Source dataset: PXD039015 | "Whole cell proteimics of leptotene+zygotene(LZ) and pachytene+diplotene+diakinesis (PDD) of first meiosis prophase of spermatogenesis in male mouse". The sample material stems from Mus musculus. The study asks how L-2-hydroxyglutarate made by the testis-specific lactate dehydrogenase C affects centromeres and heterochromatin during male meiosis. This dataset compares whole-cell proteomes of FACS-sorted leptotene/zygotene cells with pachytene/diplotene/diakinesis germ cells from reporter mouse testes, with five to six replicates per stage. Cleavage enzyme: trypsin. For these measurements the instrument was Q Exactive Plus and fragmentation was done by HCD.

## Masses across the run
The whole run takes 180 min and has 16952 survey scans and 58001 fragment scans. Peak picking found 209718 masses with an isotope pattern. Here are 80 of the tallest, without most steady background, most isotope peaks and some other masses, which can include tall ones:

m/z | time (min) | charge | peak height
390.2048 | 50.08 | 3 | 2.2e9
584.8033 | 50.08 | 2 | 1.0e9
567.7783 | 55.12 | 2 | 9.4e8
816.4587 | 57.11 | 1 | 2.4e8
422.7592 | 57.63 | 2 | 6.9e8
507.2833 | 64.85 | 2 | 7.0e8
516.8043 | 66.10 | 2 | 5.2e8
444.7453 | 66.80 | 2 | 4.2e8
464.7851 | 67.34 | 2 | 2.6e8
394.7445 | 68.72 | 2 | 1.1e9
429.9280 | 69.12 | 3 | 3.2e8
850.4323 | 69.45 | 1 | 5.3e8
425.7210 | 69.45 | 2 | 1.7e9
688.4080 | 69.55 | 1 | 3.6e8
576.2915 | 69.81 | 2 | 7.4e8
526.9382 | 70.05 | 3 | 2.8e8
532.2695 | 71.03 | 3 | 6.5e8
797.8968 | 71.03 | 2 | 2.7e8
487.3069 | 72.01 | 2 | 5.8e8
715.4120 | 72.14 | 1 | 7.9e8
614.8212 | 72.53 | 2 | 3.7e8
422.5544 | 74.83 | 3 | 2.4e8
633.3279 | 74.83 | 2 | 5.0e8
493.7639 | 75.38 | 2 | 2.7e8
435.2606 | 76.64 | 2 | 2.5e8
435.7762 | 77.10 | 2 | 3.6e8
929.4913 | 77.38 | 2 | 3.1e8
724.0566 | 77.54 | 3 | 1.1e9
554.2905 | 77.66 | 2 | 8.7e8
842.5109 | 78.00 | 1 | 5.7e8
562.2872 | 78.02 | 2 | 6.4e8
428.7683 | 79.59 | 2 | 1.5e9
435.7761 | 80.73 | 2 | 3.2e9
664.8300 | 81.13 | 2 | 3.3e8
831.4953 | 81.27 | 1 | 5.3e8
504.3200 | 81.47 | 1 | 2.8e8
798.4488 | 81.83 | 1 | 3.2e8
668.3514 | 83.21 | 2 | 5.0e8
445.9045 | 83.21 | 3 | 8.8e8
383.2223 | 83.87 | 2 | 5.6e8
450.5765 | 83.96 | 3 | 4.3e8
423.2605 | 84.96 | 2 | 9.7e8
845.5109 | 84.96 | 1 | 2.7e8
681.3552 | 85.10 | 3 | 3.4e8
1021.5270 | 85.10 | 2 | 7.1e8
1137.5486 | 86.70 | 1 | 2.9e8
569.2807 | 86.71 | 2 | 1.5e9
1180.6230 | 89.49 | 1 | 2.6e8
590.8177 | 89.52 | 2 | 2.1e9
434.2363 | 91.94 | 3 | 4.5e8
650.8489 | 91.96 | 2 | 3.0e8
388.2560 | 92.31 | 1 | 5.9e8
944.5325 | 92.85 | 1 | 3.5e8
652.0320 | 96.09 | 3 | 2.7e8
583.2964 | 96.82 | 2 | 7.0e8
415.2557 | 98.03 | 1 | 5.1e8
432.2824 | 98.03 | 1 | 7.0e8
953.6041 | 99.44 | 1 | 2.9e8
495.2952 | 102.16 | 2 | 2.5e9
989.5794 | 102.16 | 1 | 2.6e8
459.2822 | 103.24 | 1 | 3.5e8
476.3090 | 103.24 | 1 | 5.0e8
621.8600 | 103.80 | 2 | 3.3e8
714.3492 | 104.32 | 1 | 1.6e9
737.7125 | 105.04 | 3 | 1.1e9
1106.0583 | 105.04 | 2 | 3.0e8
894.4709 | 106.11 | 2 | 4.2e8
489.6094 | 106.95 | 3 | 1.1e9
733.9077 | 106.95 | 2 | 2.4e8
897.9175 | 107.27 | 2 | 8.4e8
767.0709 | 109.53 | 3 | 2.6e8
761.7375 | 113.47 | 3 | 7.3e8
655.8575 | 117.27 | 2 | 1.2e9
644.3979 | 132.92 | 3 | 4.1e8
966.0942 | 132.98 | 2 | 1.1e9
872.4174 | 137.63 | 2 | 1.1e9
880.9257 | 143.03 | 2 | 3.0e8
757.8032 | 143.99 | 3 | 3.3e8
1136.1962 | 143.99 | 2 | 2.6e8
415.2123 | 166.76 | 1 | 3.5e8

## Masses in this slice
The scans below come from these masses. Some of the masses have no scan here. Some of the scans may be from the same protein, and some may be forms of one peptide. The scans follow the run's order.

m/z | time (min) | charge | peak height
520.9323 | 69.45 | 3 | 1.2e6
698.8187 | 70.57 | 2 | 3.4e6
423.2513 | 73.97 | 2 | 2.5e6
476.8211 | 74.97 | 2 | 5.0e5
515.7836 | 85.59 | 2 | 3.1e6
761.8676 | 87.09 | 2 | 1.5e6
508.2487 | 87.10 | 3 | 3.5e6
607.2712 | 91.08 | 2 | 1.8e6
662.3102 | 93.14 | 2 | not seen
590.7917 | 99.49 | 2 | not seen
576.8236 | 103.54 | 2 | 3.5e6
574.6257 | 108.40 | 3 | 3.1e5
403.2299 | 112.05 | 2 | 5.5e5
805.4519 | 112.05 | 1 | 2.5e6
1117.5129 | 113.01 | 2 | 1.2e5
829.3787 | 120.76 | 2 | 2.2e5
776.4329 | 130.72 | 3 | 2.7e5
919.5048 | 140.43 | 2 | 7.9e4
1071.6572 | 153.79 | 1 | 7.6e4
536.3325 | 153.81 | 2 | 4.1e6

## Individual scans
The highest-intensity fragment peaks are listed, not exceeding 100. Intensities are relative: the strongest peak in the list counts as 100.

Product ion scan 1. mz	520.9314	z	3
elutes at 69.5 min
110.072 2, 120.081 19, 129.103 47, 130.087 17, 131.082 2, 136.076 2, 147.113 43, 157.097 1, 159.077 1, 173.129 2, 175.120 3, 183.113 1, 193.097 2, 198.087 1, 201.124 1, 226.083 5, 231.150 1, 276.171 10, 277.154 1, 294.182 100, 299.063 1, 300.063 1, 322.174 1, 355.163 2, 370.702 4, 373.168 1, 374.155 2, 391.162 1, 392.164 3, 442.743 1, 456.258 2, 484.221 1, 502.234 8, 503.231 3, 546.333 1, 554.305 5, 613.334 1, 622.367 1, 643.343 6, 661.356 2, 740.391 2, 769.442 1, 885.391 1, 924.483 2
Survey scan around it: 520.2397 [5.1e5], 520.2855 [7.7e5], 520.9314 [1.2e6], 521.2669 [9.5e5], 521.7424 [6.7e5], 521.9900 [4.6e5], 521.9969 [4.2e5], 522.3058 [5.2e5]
Peptide: LNGQHSPSPPEIER - 0.90
Ions assigned: H immonium (110.072) | y1+ (175.120) | y5++ (322.174) | y6++ (370.702) | y5+ (643.343) | y6+ (740.391) | y8+ (924.483)

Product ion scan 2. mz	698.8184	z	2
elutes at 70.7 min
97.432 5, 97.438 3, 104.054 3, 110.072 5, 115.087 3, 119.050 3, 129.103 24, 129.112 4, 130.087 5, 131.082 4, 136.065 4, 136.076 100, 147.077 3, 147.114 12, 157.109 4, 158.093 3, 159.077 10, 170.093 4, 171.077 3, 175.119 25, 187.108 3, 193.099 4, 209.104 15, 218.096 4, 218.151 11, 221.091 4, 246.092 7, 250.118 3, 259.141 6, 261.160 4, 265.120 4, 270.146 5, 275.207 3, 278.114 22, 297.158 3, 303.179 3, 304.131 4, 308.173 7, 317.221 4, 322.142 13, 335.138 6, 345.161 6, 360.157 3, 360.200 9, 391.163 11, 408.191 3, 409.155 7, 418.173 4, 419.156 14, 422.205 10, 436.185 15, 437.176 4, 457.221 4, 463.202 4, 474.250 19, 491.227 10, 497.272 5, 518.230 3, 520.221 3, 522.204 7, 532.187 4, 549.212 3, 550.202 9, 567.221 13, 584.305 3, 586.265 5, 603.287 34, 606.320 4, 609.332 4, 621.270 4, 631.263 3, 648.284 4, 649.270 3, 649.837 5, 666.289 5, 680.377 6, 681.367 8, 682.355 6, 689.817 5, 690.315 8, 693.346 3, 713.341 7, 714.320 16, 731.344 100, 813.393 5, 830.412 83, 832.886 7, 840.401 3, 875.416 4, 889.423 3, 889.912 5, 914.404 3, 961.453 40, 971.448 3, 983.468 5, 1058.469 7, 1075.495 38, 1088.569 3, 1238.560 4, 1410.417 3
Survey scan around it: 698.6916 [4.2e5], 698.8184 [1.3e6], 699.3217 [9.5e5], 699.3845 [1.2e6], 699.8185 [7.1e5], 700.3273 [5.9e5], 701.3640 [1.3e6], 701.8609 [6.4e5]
Peptide: TGYNMVQENGQR - 0.99
Ions assigned: M immonium (104.054) | a2+ (131.082) | Y immonium (136.076) | y1-H2O+ (157.109) | y1-NH3+ (158.093) | b2+ (159.077) | y1+ (175.119) | int. GY-CO (193.099) | int. NM-CO (218.096) | int. GY (221.091) | int. NM (246.092) | int. YN-CO (250.118) | int. YN (278.114) | y2+ (303.179) | b3-H2O+ (304.131) | b3+ (322.142) | int. GYN (335.138) | int. NMV (345.161) | y3+ (360.200) | a4+ (408.191) | int. YNM (409.155) | b4-H2O+ (418.173) | b4-NH3+ (419.156) | b4+ (436.185) | y4-NH3+ (457.221) | b5-H2O+ (549.212) | b5-NH3+ (550.202) | b5+ (567.221) | y5-NH3+ (586.265) | y5+ (603.287) | b6-NH3+ (649.270) | b6+ (666.289) | prec-H2O++ (689.817) | y6-H2O+ (713.341) | y6-NH3+ (714.320) | y6+ (731.344) | y7-NH3+ (813.393) | y7+ (830.412) | y8+ (961.453) | y9-NH3+ (1058.469) | y9+ (1075.495) | y10+ (1238.560)

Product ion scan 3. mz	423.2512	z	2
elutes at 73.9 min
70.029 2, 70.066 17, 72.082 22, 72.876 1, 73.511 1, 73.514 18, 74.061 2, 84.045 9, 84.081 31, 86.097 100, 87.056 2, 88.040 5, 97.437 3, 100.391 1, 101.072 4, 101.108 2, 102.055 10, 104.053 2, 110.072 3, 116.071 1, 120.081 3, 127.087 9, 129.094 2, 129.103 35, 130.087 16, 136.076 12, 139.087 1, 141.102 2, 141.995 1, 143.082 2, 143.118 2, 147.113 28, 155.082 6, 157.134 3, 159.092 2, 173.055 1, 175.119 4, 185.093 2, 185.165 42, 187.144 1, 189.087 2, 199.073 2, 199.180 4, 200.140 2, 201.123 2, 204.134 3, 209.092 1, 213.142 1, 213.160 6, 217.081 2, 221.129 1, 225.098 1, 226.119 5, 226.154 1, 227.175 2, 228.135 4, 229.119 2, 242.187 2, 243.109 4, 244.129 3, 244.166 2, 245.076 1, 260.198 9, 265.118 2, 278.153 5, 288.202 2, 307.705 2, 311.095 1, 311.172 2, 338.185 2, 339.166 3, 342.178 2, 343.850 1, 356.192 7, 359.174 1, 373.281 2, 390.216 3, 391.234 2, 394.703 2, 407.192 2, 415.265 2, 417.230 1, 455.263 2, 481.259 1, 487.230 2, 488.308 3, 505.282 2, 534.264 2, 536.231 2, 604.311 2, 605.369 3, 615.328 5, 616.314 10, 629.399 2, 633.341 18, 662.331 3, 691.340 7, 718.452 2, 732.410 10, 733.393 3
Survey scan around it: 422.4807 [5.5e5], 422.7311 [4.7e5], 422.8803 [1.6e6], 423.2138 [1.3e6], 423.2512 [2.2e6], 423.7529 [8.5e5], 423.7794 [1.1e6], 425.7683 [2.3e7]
Peptide: LVQNIMK - 0.99
Ions assigned: V immonium (72.082) | Q-NH3 immonium (84.045) | K-NH3 immonium (84.081) | L/I immonium (86.097) | N immonium (87.056) | Q immonium (101.072) | K immonium (101.108) | M immonium (104.053) | y1-H2O+ (129.103) | y1-NH3+ (130.087) | y1+ (147.113) | a2+ (185.165) | int. VQ-CO (200.140) | b2+ (213.160) | int. VQ (228.135) | int. QN (243.109) | y2+ (278.153) | int. VQN (342.178) | int. QNI (356.192) | int. NIM (359.174) | y3+ (391.234) | b4+ (455.263) | y4+ (505.282) | y5-NH3+ (616.314) | y5+ (633.341) | y6+ (732.410)

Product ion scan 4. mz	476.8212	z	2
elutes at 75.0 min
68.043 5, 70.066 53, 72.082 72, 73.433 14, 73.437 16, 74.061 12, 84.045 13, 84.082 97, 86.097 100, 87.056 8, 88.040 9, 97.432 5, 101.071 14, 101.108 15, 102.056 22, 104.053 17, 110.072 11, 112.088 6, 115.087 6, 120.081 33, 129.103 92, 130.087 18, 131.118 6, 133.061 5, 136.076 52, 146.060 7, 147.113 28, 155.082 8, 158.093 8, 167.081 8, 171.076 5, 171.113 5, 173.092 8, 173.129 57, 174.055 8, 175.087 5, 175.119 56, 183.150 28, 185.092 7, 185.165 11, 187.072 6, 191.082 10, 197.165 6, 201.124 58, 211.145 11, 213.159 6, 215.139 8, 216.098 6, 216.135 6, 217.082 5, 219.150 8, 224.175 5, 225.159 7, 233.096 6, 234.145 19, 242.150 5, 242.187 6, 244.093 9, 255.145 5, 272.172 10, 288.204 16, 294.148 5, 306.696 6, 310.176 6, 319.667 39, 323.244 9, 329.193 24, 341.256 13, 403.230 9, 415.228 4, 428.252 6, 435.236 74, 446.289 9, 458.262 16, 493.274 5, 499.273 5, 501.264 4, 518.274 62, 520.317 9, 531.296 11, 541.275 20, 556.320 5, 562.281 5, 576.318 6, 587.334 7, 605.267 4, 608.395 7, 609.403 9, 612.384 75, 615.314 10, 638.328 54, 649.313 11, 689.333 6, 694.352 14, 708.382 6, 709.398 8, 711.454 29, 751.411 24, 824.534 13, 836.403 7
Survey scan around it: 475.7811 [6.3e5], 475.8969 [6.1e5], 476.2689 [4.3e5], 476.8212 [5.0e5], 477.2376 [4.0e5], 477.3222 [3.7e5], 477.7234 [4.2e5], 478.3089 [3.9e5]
Peptide: KLVPQLVR - 0.90
Ions assigned: P immonium (70.066) | V immonium (72.082) | Q-NH3 immonium (84.045) | K-NH3 immonium (84.082) | L/I immonium (86.097) | Q immonium (101.071) | a1+ (101.108) | R-NH3 immonium (112.088) | y1-NH3+ (158.093) | y1+ (175.119) | b4-NH3++ (211.145) | b2-H2O+ (224.175) | b2-NH3+ (225.159) | b2+ (242.187) | y5++ (306.696) | b3-H2O+ (323.244) | b3+ (341.256) | y5+ (612.384) | y6+ (711.454) | y7+ (824.534)

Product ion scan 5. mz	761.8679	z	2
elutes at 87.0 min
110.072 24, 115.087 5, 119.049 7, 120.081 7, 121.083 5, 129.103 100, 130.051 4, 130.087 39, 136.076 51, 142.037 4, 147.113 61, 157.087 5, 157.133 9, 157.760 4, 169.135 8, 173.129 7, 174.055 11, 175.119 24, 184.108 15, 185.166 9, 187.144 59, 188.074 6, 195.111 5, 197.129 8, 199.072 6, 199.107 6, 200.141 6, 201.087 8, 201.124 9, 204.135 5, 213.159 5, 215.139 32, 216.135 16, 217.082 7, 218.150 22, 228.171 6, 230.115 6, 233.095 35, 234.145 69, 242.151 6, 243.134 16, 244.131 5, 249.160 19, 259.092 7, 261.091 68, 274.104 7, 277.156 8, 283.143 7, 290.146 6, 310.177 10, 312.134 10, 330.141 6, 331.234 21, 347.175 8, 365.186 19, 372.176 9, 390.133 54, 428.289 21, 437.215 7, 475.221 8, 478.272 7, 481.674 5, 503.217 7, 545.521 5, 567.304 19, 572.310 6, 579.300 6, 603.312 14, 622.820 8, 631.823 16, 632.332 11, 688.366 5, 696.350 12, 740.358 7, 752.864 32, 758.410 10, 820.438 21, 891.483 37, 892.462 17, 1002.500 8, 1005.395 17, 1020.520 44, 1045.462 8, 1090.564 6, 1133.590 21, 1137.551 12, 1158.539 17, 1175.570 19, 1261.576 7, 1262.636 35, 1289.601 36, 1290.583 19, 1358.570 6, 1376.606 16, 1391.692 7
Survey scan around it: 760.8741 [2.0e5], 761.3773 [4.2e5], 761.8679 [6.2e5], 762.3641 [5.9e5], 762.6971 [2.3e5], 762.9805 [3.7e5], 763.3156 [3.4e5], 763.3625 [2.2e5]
Peptide: MEELEAGRELMSK - 0.99
Ions assigned: y1-H2O+ (129.103) | y1-NH3+ (130.087) | y1+ (147.113) | int. EA (201.087) | int. EL-CO (215.139) | y2-H2O+ (216.135) | a2+ (233.095) | y2+ (234.145) | int. EL (243.134) | int. EE (259.092) | b2+ (261.091) | y3-H2O+ (347.175) | y3+ (365.186) | int. EEL (372.176) | b3+ (390.133) | a4+ (475.221) | y4+ (478.272) | b4+ (503.217) | y10++ (567.304) | y11-H2O++ (622.820) | y11++ (631.823) | y12++ (696.350) | prec-H2O++ (752.864) | y7+ (820.438) | y8+ (891.483) | y9-H2O+ (1002.500) | y9+ (1020.520) | b9+ (1045.462) | y10+ (1133.590) | b10+ (1158.539) | y11+ (1262.636) | b11+ (1289.601) | b12+ (1376.606) | y12+ (1391.692)

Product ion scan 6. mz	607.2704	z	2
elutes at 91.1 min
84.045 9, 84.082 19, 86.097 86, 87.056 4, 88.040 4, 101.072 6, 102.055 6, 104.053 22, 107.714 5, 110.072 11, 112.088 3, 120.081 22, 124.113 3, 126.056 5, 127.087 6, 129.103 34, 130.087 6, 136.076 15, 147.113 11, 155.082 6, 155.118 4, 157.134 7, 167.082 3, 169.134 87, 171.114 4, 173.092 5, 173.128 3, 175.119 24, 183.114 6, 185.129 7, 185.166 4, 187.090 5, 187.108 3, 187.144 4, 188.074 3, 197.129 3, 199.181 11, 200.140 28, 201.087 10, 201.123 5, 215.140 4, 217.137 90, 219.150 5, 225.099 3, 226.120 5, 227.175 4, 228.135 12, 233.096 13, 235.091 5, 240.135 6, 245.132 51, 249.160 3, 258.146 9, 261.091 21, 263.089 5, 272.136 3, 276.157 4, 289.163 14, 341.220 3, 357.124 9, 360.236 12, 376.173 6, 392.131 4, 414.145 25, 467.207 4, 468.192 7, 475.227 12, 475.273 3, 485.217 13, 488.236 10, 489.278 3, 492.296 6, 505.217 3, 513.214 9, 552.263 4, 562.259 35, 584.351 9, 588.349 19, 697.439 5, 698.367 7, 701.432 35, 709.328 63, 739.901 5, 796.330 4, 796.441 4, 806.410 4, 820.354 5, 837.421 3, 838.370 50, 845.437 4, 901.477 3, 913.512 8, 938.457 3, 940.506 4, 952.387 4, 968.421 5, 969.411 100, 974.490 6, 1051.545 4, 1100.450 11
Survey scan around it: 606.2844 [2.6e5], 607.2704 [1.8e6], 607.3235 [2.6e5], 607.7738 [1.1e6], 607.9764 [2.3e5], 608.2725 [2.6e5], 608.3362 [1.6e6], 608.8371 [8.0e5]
Peptide: LMMEFSGENR - 0.99
Ions assigned: E-H2O immonium (84.045) | L/I immonium (86.097) | N immonium (87.056) | E immonium (102.055) | M immonium (104.053) | R-NH3 immonium (112.088) | F immonium (120.081) | y1+ (175.119) | a2+ (217.137) | int. ME-CO (233.096) | int. MM-CO (235.091) | b2+ (245.132) | int. ME (261.091) | int. MM (263.089) | y2-NH3+ (272.136) | y2+ (289.163) | b3+ (376.173) | int. MME (392.131) | y4+ (475.227) | b4+ (505.217) | y5+ (562.259) | y6+ (709.328) | y7-H2O+ (820.354) | y7+ (838.370) | y8-NH3+ (952.387) | y8+ (969.411) | y9+ (1100.450)

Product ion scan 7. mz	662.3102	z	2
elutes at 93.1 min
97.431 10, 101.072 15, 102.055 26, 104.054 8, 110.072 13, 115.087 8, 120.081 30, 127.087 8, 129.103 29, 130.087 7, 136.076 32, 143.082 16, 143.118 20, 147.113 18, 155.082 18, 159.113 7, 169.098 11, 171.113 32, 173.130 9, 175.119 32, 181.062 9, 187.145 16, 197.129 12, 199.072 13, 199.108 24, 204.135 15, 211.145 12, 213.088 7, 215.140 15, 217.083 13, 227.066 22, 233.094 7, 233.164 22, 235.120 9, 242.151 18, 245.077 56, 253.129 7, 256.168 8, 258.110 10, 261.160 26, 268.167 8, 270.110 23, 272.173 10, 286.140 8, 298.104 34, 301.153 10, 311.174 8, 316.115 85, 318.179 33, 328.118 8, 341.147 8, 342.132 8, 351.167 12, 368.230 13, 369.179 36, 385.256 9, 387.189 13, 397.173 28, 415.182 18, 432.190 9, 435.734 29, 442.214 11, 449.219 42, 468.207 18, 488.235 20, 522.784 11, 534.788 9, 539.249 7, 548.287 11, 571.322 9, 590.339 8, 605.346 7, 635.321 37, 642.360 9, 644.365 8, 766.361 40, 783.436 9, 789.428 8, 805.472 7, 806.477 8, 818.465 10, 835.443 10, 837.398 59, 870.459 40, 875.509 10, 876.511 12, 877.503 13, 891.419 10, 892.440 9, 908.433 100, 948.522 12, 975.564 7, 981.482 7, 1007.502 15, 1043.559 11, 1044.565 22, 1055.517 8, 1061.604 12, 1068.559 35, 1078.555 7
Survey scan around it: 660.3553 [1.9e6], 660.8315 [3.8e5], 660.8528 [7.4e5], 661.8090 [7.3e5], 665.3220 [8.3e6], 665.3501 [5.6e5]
Peptide: EDAVAAMSVMNGK picked at isotope +1 - 0.99
Ions assigned: a1+ (102.055) | M immonium (104.054) | int. AA-CO (115.087) | y1-H2O+ (129.103) | y1-NH3+ (130.087) | int. AA (143.082) | int. AV-CO (143.118) | y1+ (147.113) | int. AV (171.113) | y2+ (204.135) | a2+ (217.083) | b2-H2O+ (227.066) | int. AVA (242.151) | b2+ (245.077) | int. DAV (286.140) | b3-H2O+ (298.104) | y3-NH3+ (301.153) | b3+ (316.115) | y3+ (318.179) | a4+ (387.189) | b4-H2O+ (397.173) | b4+ (415.182) | y4-NH3+ (432.190) | y4+ (449.219) | b5-H2O+ (468.207) | b6-H2O+ (539.249) | y5+ (548.287) | y6+ (635.321) | y7+ (766.361) | y8+ (837.398) | y9+ (908.433) | y10+ (1007.502)

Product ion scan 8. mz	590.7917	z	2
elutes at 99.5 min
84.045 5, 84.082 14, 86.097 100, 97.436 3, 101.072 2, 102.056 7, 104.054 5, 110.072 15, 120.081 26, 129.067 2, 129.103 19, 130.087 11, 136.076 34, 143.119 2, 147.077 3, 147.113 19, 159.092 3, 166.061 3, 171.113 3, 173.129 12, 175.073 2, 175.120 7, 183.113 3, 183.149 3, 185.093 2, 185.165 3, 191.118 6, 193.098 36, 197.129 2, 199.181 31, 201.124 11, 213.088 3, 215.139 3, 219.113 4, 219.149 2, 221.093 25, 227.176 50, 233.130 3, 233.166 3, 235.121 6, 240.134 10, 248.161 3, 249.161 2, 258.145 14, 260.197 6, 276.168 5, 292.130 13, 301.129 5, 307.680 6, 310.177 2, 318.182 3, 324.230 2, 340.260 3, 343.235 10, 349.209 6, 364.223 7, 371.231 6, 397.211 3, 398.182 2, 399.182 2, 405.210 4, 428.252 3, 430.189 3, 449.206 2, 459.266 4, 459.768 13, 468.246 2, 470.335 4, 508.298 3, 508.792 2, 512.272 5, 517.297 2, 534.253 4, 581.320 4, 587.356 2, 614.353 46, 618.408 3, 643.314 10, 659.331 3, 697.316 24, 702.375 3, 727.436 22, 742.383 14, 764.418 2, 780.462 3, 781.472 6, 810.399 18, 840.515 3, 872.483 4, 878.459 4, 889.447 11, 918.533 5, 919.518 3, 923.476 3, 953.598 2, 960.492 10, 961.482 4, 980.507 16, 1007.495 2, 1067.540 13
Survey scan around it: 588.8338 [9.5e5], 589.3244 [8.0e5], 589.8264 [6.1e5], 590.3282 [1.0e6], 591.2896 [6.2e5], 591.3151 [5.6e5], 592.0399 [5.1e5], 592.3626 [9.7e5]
Peptide: GYAFVMYTTK - 0.99
Ions assigned: K-NH3 immonium (84.082) | M immonium (104.054) | F immonium (120.081) | y1-H2O+ (129.103) | y1-NH3+ (130.087) | Y immonium (136.076) | y1+ (147.113) | a2+ (193.098) | b2+ (221.093) | y2+ (248.161) | b3+ (292.130) | int. AFV (318.182) | y3+ (349.209) | y4+ (512.272) | y5+ (643.314) | y6+ (742.383) | y7+ (889.447) | y8+ (960.492)

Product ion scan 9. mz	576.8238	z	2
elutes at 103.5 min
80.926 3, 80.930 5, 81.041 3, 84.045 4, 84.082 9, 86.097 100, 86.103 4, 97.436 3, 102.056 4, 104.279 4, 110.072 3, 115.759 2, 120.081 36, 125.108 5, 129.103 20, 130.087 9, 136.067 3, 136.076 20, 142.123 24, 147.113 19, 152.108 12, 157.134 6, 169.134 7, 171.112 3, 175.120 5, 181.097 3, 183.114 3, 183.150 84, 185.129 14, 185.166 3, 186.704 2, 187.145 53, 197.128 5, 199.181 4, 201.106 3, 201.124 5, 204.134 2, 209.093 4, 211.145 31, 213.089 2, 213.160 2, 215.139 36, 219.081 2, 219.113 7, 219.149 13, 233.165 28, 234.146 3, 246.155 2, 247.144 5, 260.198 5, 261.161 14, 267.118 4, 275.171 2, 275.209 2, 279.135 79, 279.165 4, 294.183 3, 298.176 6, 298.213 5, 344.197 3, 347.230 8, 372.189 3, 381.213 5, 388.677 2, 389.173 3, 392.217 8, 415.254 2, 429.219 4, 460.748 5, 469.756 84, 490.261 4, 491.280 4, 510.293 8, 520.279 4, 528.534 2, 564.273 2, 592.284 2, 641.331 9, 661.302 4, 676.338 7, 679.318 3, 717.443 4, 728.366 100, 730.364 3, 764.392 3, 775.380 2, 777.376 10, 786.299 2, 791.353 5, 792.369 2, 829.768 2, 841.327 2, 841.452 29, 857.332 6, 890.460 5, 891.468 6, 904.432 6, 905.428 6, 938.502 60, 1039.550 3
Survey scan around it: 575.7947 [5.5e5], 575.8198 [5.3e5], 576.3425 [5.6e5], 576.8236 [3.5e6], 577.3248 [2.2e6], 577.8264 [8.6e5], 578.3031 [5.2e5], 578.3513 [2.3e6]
Peptide: LTPISMYSLK - 0.99
Ions assigned: K-NH3 immonium (84.082) | L/I immonium (86.097) | y1-H2O+ (129.103) | y1-NH3+ (130.087) | Y immonium (136.076) | y1+ (147.113) | int. IS-H2O (183.114) | int. PI-CO (183.150) | a2+ (187.145) | b2-H2O+ (197.128) | int. IS (201.124) | int. PI (211.145) | b2+ (215.139) | int. SM (219.081) | y2+ (260.198) | b3-H2O+ (294.183) | int. PIS (298.176) | y3+ (347.230) | int. PISM (429.219) | y8-H2O++ (460.748) | y8++ (469.756) | y4+ (510.293) | y9++ (520.279) | int. PISMY (592.284) | y5+ (641.331) | int. PISMYS (679.318) | y6+ (728.366) | y7+ (841.452) | y8+ (938.502) | y9+ (1039.550)

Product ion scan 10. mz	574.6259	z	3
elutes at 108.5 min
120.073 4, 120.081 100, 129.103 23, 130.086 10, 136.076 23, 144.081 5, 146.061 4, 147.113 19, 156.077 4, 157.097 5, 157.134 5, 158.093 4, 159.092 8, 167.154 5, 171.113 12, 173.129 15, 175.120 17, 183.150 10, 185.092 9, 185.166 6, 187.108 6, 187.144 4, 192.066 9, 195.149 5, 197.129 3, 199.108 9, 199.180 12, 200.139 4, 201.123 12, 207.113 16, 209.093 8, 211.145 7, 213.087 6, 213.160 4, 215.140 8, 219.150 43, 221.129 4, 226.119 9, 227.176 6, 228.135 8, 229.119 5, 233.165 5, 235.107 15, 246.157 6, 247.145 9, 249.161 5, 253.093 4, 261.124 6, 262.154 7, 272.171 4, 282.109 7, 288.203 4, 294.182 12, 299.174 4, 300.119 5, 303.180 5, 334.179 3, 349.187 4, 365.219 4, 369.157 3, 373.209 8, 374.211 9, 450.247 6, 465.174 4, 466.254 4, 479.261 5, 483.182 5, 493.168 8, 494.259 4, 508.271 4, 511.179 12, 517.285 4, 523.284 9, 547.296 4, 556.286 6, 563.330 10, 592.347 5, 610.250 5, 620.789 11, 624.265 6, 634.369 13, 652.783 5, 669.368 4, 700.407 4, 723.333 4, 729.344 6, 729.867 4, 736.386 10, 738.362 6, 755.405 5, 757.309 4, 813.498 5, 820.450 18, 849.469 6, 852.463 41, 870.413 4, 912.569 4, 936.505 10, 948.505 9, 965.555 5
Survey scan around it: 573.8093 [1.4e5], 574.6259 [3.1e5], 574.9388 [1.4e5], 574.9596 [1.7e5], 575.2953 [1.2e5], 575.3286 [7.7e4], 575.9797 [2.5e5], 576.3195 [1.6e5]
Peptide: FVEEDHIPYINAFK - 0.99
Ions assigned: F immonium (120.081) | y1-H2O+ (129.103) | y1-NH3+ (130.086) | Y immonium (136.076) | y1+ (147.113) | a2+ (219.150) | b2+ (247.145) | y2+ (294.182) | int. INA (299.174) | y3+ (365.219) | int. IPY (374.211) | y4+ (479.261) | int. EEDH (511.179) | y5+ (592.347) | y12++ (738.362) | y6+ (755.405) | b6+ (757.309) | y7+ (852.463) | y8+ (965.555)

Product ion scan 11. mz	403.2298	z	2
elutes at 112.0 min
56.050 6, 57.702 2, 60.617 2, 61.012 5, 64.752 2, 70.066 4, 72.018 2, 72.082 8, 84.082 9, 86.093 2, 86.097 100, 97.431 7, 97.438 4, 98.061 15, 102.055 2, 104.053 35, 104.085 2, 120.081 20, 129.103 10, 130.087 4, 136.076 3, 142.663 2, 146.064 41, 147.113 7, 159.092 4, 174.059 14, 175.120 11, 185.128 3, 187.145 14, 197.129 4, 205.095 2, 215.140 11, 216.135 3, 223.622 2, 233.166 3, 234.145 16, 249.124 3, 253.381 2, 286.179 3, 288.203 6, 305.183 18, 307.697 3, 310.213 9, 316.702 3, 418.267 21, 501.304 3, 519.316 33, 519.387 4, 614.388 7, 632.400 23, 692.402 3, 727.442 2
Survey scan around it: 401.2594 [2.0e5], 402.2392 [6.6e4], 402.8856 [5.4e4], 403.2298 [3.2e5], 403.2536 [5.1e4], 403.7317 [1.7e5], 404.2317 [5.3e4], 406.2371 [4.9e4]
Peptide: [+42.0106]-MLTLASK - 0.99
Ions assigned: K-NH3 immonium (84.082) | L/I immonium (86.097) | M immonium (104.053) | y1-H2O+ (129.103) | y1-NH3+ (130.087) | a1+ (146.064) | y1+ (147.113) | b1+ (174.059) | int. LA (185.128) | int. LT-CO (187.145) | int. LT-H2O (197.129) | int. LT (215.140) | y2-H2O+ (216.135) | y2+ (234.145) | int. TLA (286.179) | y3+ (305.183) | y6-H2O++ (307.697) | y6++ (316.702) | y4+ (418.267) | y5-H2O+ (501.304) | y5+ (519.316) | y6-H2O+ (614.388) | y6+ (632.400)

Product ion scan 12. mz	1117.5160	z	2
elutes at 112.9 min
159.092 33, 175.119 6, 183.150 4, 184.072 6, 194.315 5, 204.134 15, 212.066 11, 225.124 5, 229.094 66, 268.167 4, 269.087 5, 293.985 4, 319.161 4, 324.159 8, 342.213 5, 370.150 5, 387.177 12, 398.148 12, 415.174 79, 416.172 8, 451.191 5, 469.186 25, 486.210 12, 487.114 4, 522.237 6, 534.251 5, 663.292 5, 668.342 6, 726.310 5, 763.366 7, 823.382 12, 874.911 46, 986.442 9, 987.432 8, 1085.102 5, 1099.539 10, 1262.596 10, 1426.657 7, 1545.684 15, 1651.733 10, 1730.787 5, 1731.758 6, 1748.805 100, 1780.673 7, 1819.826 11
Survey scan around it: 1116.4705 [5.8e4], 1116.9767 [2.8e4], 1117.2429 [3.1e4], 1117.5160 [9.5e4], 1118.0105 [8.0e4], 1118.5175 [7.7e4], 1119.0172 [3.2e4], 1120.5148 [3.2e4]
Peptide: NNWAPPEYYLYSTTSQDGK - 0.99
Ions assigned: W immonium (159.092) | y2+ (204.134) | b2-NH3+ (212.066) | b2+ (229.094) | y3+ (319.161) | a3+ (387.177) | b3-NH3+ (398.148) | b3+ (415.174) | b4-NH3+ (469.186) | b4+ (486.210) | y5+ (534.251) | b6-NH3+ (663.292) | int. PPEYYL (763.366) | y8+ (823.382) | y15++ (874.911) | y9+ (986.442) | y10+ (1099.539) | y11+ (1262.596) | y14+ (1651.733) | y15-H2O+ (1730.787) | y15-NH3+ (1731.758) | y15+ (1748.805) | y16+ (1819.826)

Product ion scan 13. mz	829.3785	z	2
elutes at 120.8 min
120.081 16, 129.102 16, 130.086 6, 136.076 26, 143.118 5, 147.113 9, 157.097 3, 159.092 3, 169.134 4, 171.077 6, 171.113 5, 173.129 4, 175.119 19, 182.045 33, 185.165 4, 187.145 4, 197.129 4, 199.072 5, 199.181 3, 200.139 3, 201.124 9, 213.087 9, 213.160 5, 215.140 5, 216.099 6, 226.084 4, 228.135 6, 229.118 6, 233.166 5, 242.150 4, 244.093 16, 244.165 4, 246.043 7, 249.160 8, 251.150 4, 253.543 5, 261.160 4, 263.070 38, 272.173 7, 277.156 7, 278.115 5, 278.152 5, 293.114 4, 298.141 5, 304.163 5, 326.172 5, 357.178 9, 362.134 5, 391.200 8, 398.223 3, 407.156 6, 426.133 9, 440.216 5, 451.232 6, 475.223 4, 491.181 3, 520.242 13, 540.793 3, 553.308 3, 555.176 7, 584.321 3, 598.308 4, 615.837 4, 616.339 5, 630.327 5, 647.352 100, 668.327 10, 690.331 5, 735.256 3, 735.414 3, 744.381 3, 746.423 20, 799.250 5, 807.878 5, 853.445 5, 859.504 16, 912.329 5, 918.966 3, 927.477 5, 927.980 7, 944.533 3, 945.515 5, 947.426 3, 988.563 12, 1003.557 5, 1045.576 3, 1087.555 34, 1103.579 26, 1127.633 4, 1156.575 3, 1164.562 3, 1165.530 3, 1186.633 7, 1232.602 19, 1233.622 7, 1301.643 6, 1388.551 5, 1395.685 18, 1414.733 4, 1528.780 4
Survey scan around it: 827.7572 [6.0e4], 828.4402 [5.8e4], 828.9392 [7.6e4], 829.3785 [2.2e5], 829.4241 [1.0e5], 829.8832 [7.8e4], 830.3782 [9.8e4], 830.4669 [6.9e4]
Peptide: DM[+15.9949]YEDELVPVFER - 0.99
Ions assigned: F immonium (120.081) | Y immonium (136.076) | int. VP-CO (169.134) | y1+ (175.119) | int. LV-CO (185.165) | int. VP (197.129) | b2-CH4SO+ (199.072) | int. LV (213.160) | b2+ (263.070) | int. YE (293.114) | y2+ (304.163) | b3-CH4SO+ (362.134) | b3+ (426.133) | y3+ (451.232) | b4-CH4SO+ (491.181) | b4+ (555.176) | y5-NH3+ (630.327) | y5+ (647.352) | y6+ (746.423) | b6+ (799.250) | y7+ (859.504) | b7+ (912.329) | y9+ (1103.579) | y11+ (1395.685)
Likely also present: IYNEIPDINLDVPHSYSVLER/3 at m/z 829.43, with b2+ (277.156) | b3+ (391.200) | b4+ (520.242) | y7+ (853.445) | y9+ (1087.555) | y11+ (1301.643) | y12+ (1414.733) | y13+ (1528.780)

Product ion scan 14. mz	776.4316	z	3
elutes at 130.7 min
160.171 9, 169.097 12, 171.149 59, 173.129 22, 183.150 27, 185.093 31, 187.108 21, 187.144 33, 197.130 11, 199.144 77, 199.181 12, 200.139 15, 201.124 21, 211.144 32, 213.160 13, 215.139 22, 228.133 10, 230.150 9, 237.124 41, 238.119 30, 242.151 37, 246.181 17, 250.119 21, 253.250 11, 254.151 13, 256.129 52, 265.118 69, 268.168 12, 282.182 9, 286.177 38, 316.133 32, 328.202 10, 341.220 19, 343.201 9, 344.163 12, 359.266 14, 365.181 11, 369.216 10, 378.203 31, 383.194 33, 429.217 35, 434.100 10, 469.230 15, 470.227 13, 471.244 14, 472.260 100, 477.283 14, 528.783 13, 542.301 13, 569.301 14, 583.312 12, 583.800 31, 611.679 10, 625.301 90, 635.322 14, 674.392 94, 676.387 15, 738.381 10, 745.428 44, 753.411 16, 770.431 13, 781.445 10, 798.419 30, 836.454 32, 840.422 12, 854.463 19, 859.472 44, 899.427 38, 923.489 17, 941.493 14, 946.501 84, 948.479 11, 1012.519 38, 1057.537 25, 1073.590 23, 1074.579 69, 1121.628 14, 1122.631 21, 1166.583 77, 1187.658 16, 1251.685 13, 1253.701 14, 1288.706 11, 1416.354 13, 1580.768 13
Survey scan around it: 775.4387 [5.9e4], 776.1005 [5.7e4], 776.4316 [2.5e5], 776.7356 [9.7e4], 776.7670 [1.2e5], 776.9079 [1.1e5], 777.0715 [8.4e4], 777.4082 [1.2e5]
Peptide: VVSPGIDLSGLTLQSNAPSMLVK picked at isotope +1 - 0.99
Ions assigned: a2+ (171.149) | b2+ (199.144) | int. APS-H2O (238.119) | y2+ (246.181) | int. APS (256.129) | b3-H2O+ (268.168) | b3+ (286.177) | int. PSM (316.133) | int. TLQ (343.201) | y3+ (359.266) | int. PGID (383.194) | int. PSML (429.217) | y10-H2O++ (528.783) | int. PGIDLS (583.312) | y6+ (674.392) | y7+ (745.428) | prec-NH3+++ (770.431) | b8+ (781.445) | y8+ (859.472) | y9+ (946.501) | y10-NH3+ (1057.537) | y10+ (1074.579) | b12-H2O+ (1121.628) | b12-H2O+ isotope (1122.631) | y11+ (1187.658) | y12+ (1288.706)

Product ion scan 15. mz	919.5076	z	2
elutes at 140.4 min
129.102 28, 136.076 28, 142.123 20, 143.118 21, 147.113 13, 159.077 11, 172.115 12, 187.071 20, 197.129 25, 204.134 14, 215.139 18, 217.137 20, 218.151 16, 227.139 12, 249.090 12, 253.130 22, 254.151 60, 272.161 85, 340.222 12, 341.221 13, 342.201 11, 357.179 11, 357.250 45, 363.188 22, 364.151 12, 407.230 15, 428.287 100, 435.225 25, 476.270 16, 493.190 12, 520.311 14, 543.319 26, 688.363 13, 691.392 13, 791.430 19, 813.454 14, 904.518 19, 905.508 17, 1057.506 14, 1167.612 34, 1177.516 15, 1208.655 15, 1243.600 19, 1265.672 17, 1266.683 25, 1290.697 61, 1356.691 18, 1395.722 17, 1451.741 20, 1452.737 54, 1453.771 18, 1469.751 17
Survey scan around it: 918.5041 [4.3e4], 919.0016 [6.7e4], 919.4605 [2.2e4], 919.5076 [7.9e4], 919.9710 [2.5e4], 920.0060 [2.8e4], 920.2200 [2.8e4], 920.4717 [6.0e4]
Peptide: LTGIGEVDFLTFDPIAK picked at isotope +2 - 0.90
Ions assigned: y1-H2O+ (129.102) | y1+ (147.113) | b2-H2O+ (197.129) | b2+ (215.139) | y2+ (218.151) | b3-H2O+ (254.151) | b3+ (272.161) | int. GIGE (357.179) | int. TFD (364.151) | y4+ (428.287) | y5+ (543.319) | y7+ (791.430) | y8+ (904.518) | y11+ (1265.672) | y11+ isotope (1266.683) | y13+ (1451.741) | y13+ isotope (1452.737)

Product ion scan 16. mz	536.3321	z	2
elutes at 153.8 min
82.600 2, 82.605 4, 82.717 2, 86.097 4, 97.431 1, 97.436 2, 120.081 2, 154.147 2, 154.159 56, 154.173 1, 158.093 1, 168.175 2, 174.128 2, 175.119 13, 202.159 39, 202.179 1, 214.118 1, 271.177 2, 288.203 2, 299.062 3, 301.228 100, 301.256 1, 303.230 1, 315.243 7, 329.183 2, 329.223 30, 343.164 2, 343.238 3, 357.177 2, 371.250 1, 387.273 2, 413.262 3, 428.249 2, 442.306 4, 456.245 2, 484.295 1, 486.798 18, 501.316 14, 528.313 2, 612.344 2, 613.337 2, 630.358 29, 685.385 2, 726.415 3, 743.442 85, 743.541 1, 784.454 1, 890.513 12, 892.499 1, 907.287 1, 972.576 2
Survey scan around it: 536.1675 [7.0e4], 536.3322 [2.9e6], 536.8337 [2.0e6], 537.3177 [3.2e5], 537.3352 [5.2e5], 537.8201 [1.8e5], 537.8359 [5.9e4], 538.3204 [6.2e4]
Peptide: KISLVDQIR - 0.85
Ions assigned: L/I immonium (86.097) | y1-NH3+ (158.093) | y1+ (175.119) | y2-NH3+ (271.177) | y2+ (288.203) | a3+ (301.228) | b3+ (329.223) | int. VDQ (343.164) | int. DQI (357.177) | b4+ (442.306) | int. LVDQ (456.245) | y5-H2O+ (612.344) | y5-NH3+ (613.337) | y5+ (630.358) | y6-NH3+ (726.415) | y6+ (743.442) | b7+ (784.454)

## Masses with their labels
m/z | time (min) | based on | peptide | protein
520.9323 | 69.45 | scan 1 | LNGQHSPSPPEIER | Rbm46
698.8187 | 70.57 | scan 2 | TGYNMVQENGQR | Rbm46
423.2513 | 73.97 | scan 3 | LVQNIMK | Nfs1
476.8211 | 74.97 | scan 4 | KLVPQLVR | Ap1g1
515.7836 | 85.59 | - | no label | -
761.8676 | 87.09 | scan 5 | MEELEAGRELMSK | Galk1
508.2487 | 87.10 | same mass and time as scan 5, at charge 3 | MEELEAGRELMSK | Galk1
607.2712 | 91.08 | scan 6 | LMMEFSGENR | Rbm46
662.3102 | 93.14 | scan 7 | EDAVAAMSVMNGK picked at isotope +1 | Rbm46
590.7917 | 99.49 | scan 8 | GYAFVMYTTK | Rbm46
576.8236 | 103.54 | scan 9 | LTPISMYSLK | Rbm46
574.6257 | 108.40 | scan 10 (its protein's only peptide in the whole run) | FVEEDHIPYINAFK | Taf1b (rests on one peptide)
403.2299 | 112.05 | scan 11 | [+42.0106]-MLTLASK | Ube2f (or a close relative)
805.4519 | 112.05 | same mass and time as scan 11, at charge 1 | [+42.0106]-MLTLASK | Ube2f (or a close relative)
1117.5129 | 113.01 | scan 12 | NNWAPPEYYLYSTTSQDGK | Rbm46
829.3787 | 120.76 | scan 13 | DM[+15.9949]YEDELVPVFER | Rbm46
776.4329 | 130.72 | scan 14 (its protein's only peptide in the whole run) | VVSPGIDLSGLTLQSNAPSMLVK picked at isotope +1 | Smad4 (rests on one peptide)
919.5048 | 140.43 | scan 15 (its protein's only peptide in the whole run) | LTGIGEVDFLTFDPIAK picked at isotope +2 | Taf1b (rests on one peptide)
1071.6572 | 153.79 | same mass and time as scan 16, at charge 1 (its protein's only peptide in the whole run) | KISLVDQIR | Tas2r113 (rests on one peptide)
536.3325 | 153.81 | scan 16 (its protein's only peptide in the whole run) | KISLVDQIR | Tas2r113 (rests on one peptide)

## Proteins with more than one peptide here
- Scans 1, 2, 6, 7, 8, 9, 12 and 13: 8 peptides of Probable RNA-binding protein 46 (Rbm46, P86049). These scans cover residues 32-43, 71-83, 92-111, 282-294, 354-367, 378-387 and 405-423 of its 533 residues.
- Scans 10 and 15: 2 peptides of TATA box-binding protein-associated factor RNA polymerase I subunit B (Taf1b, P97358). These scans cover residues 235-248 and 329-345 of its 586 residues.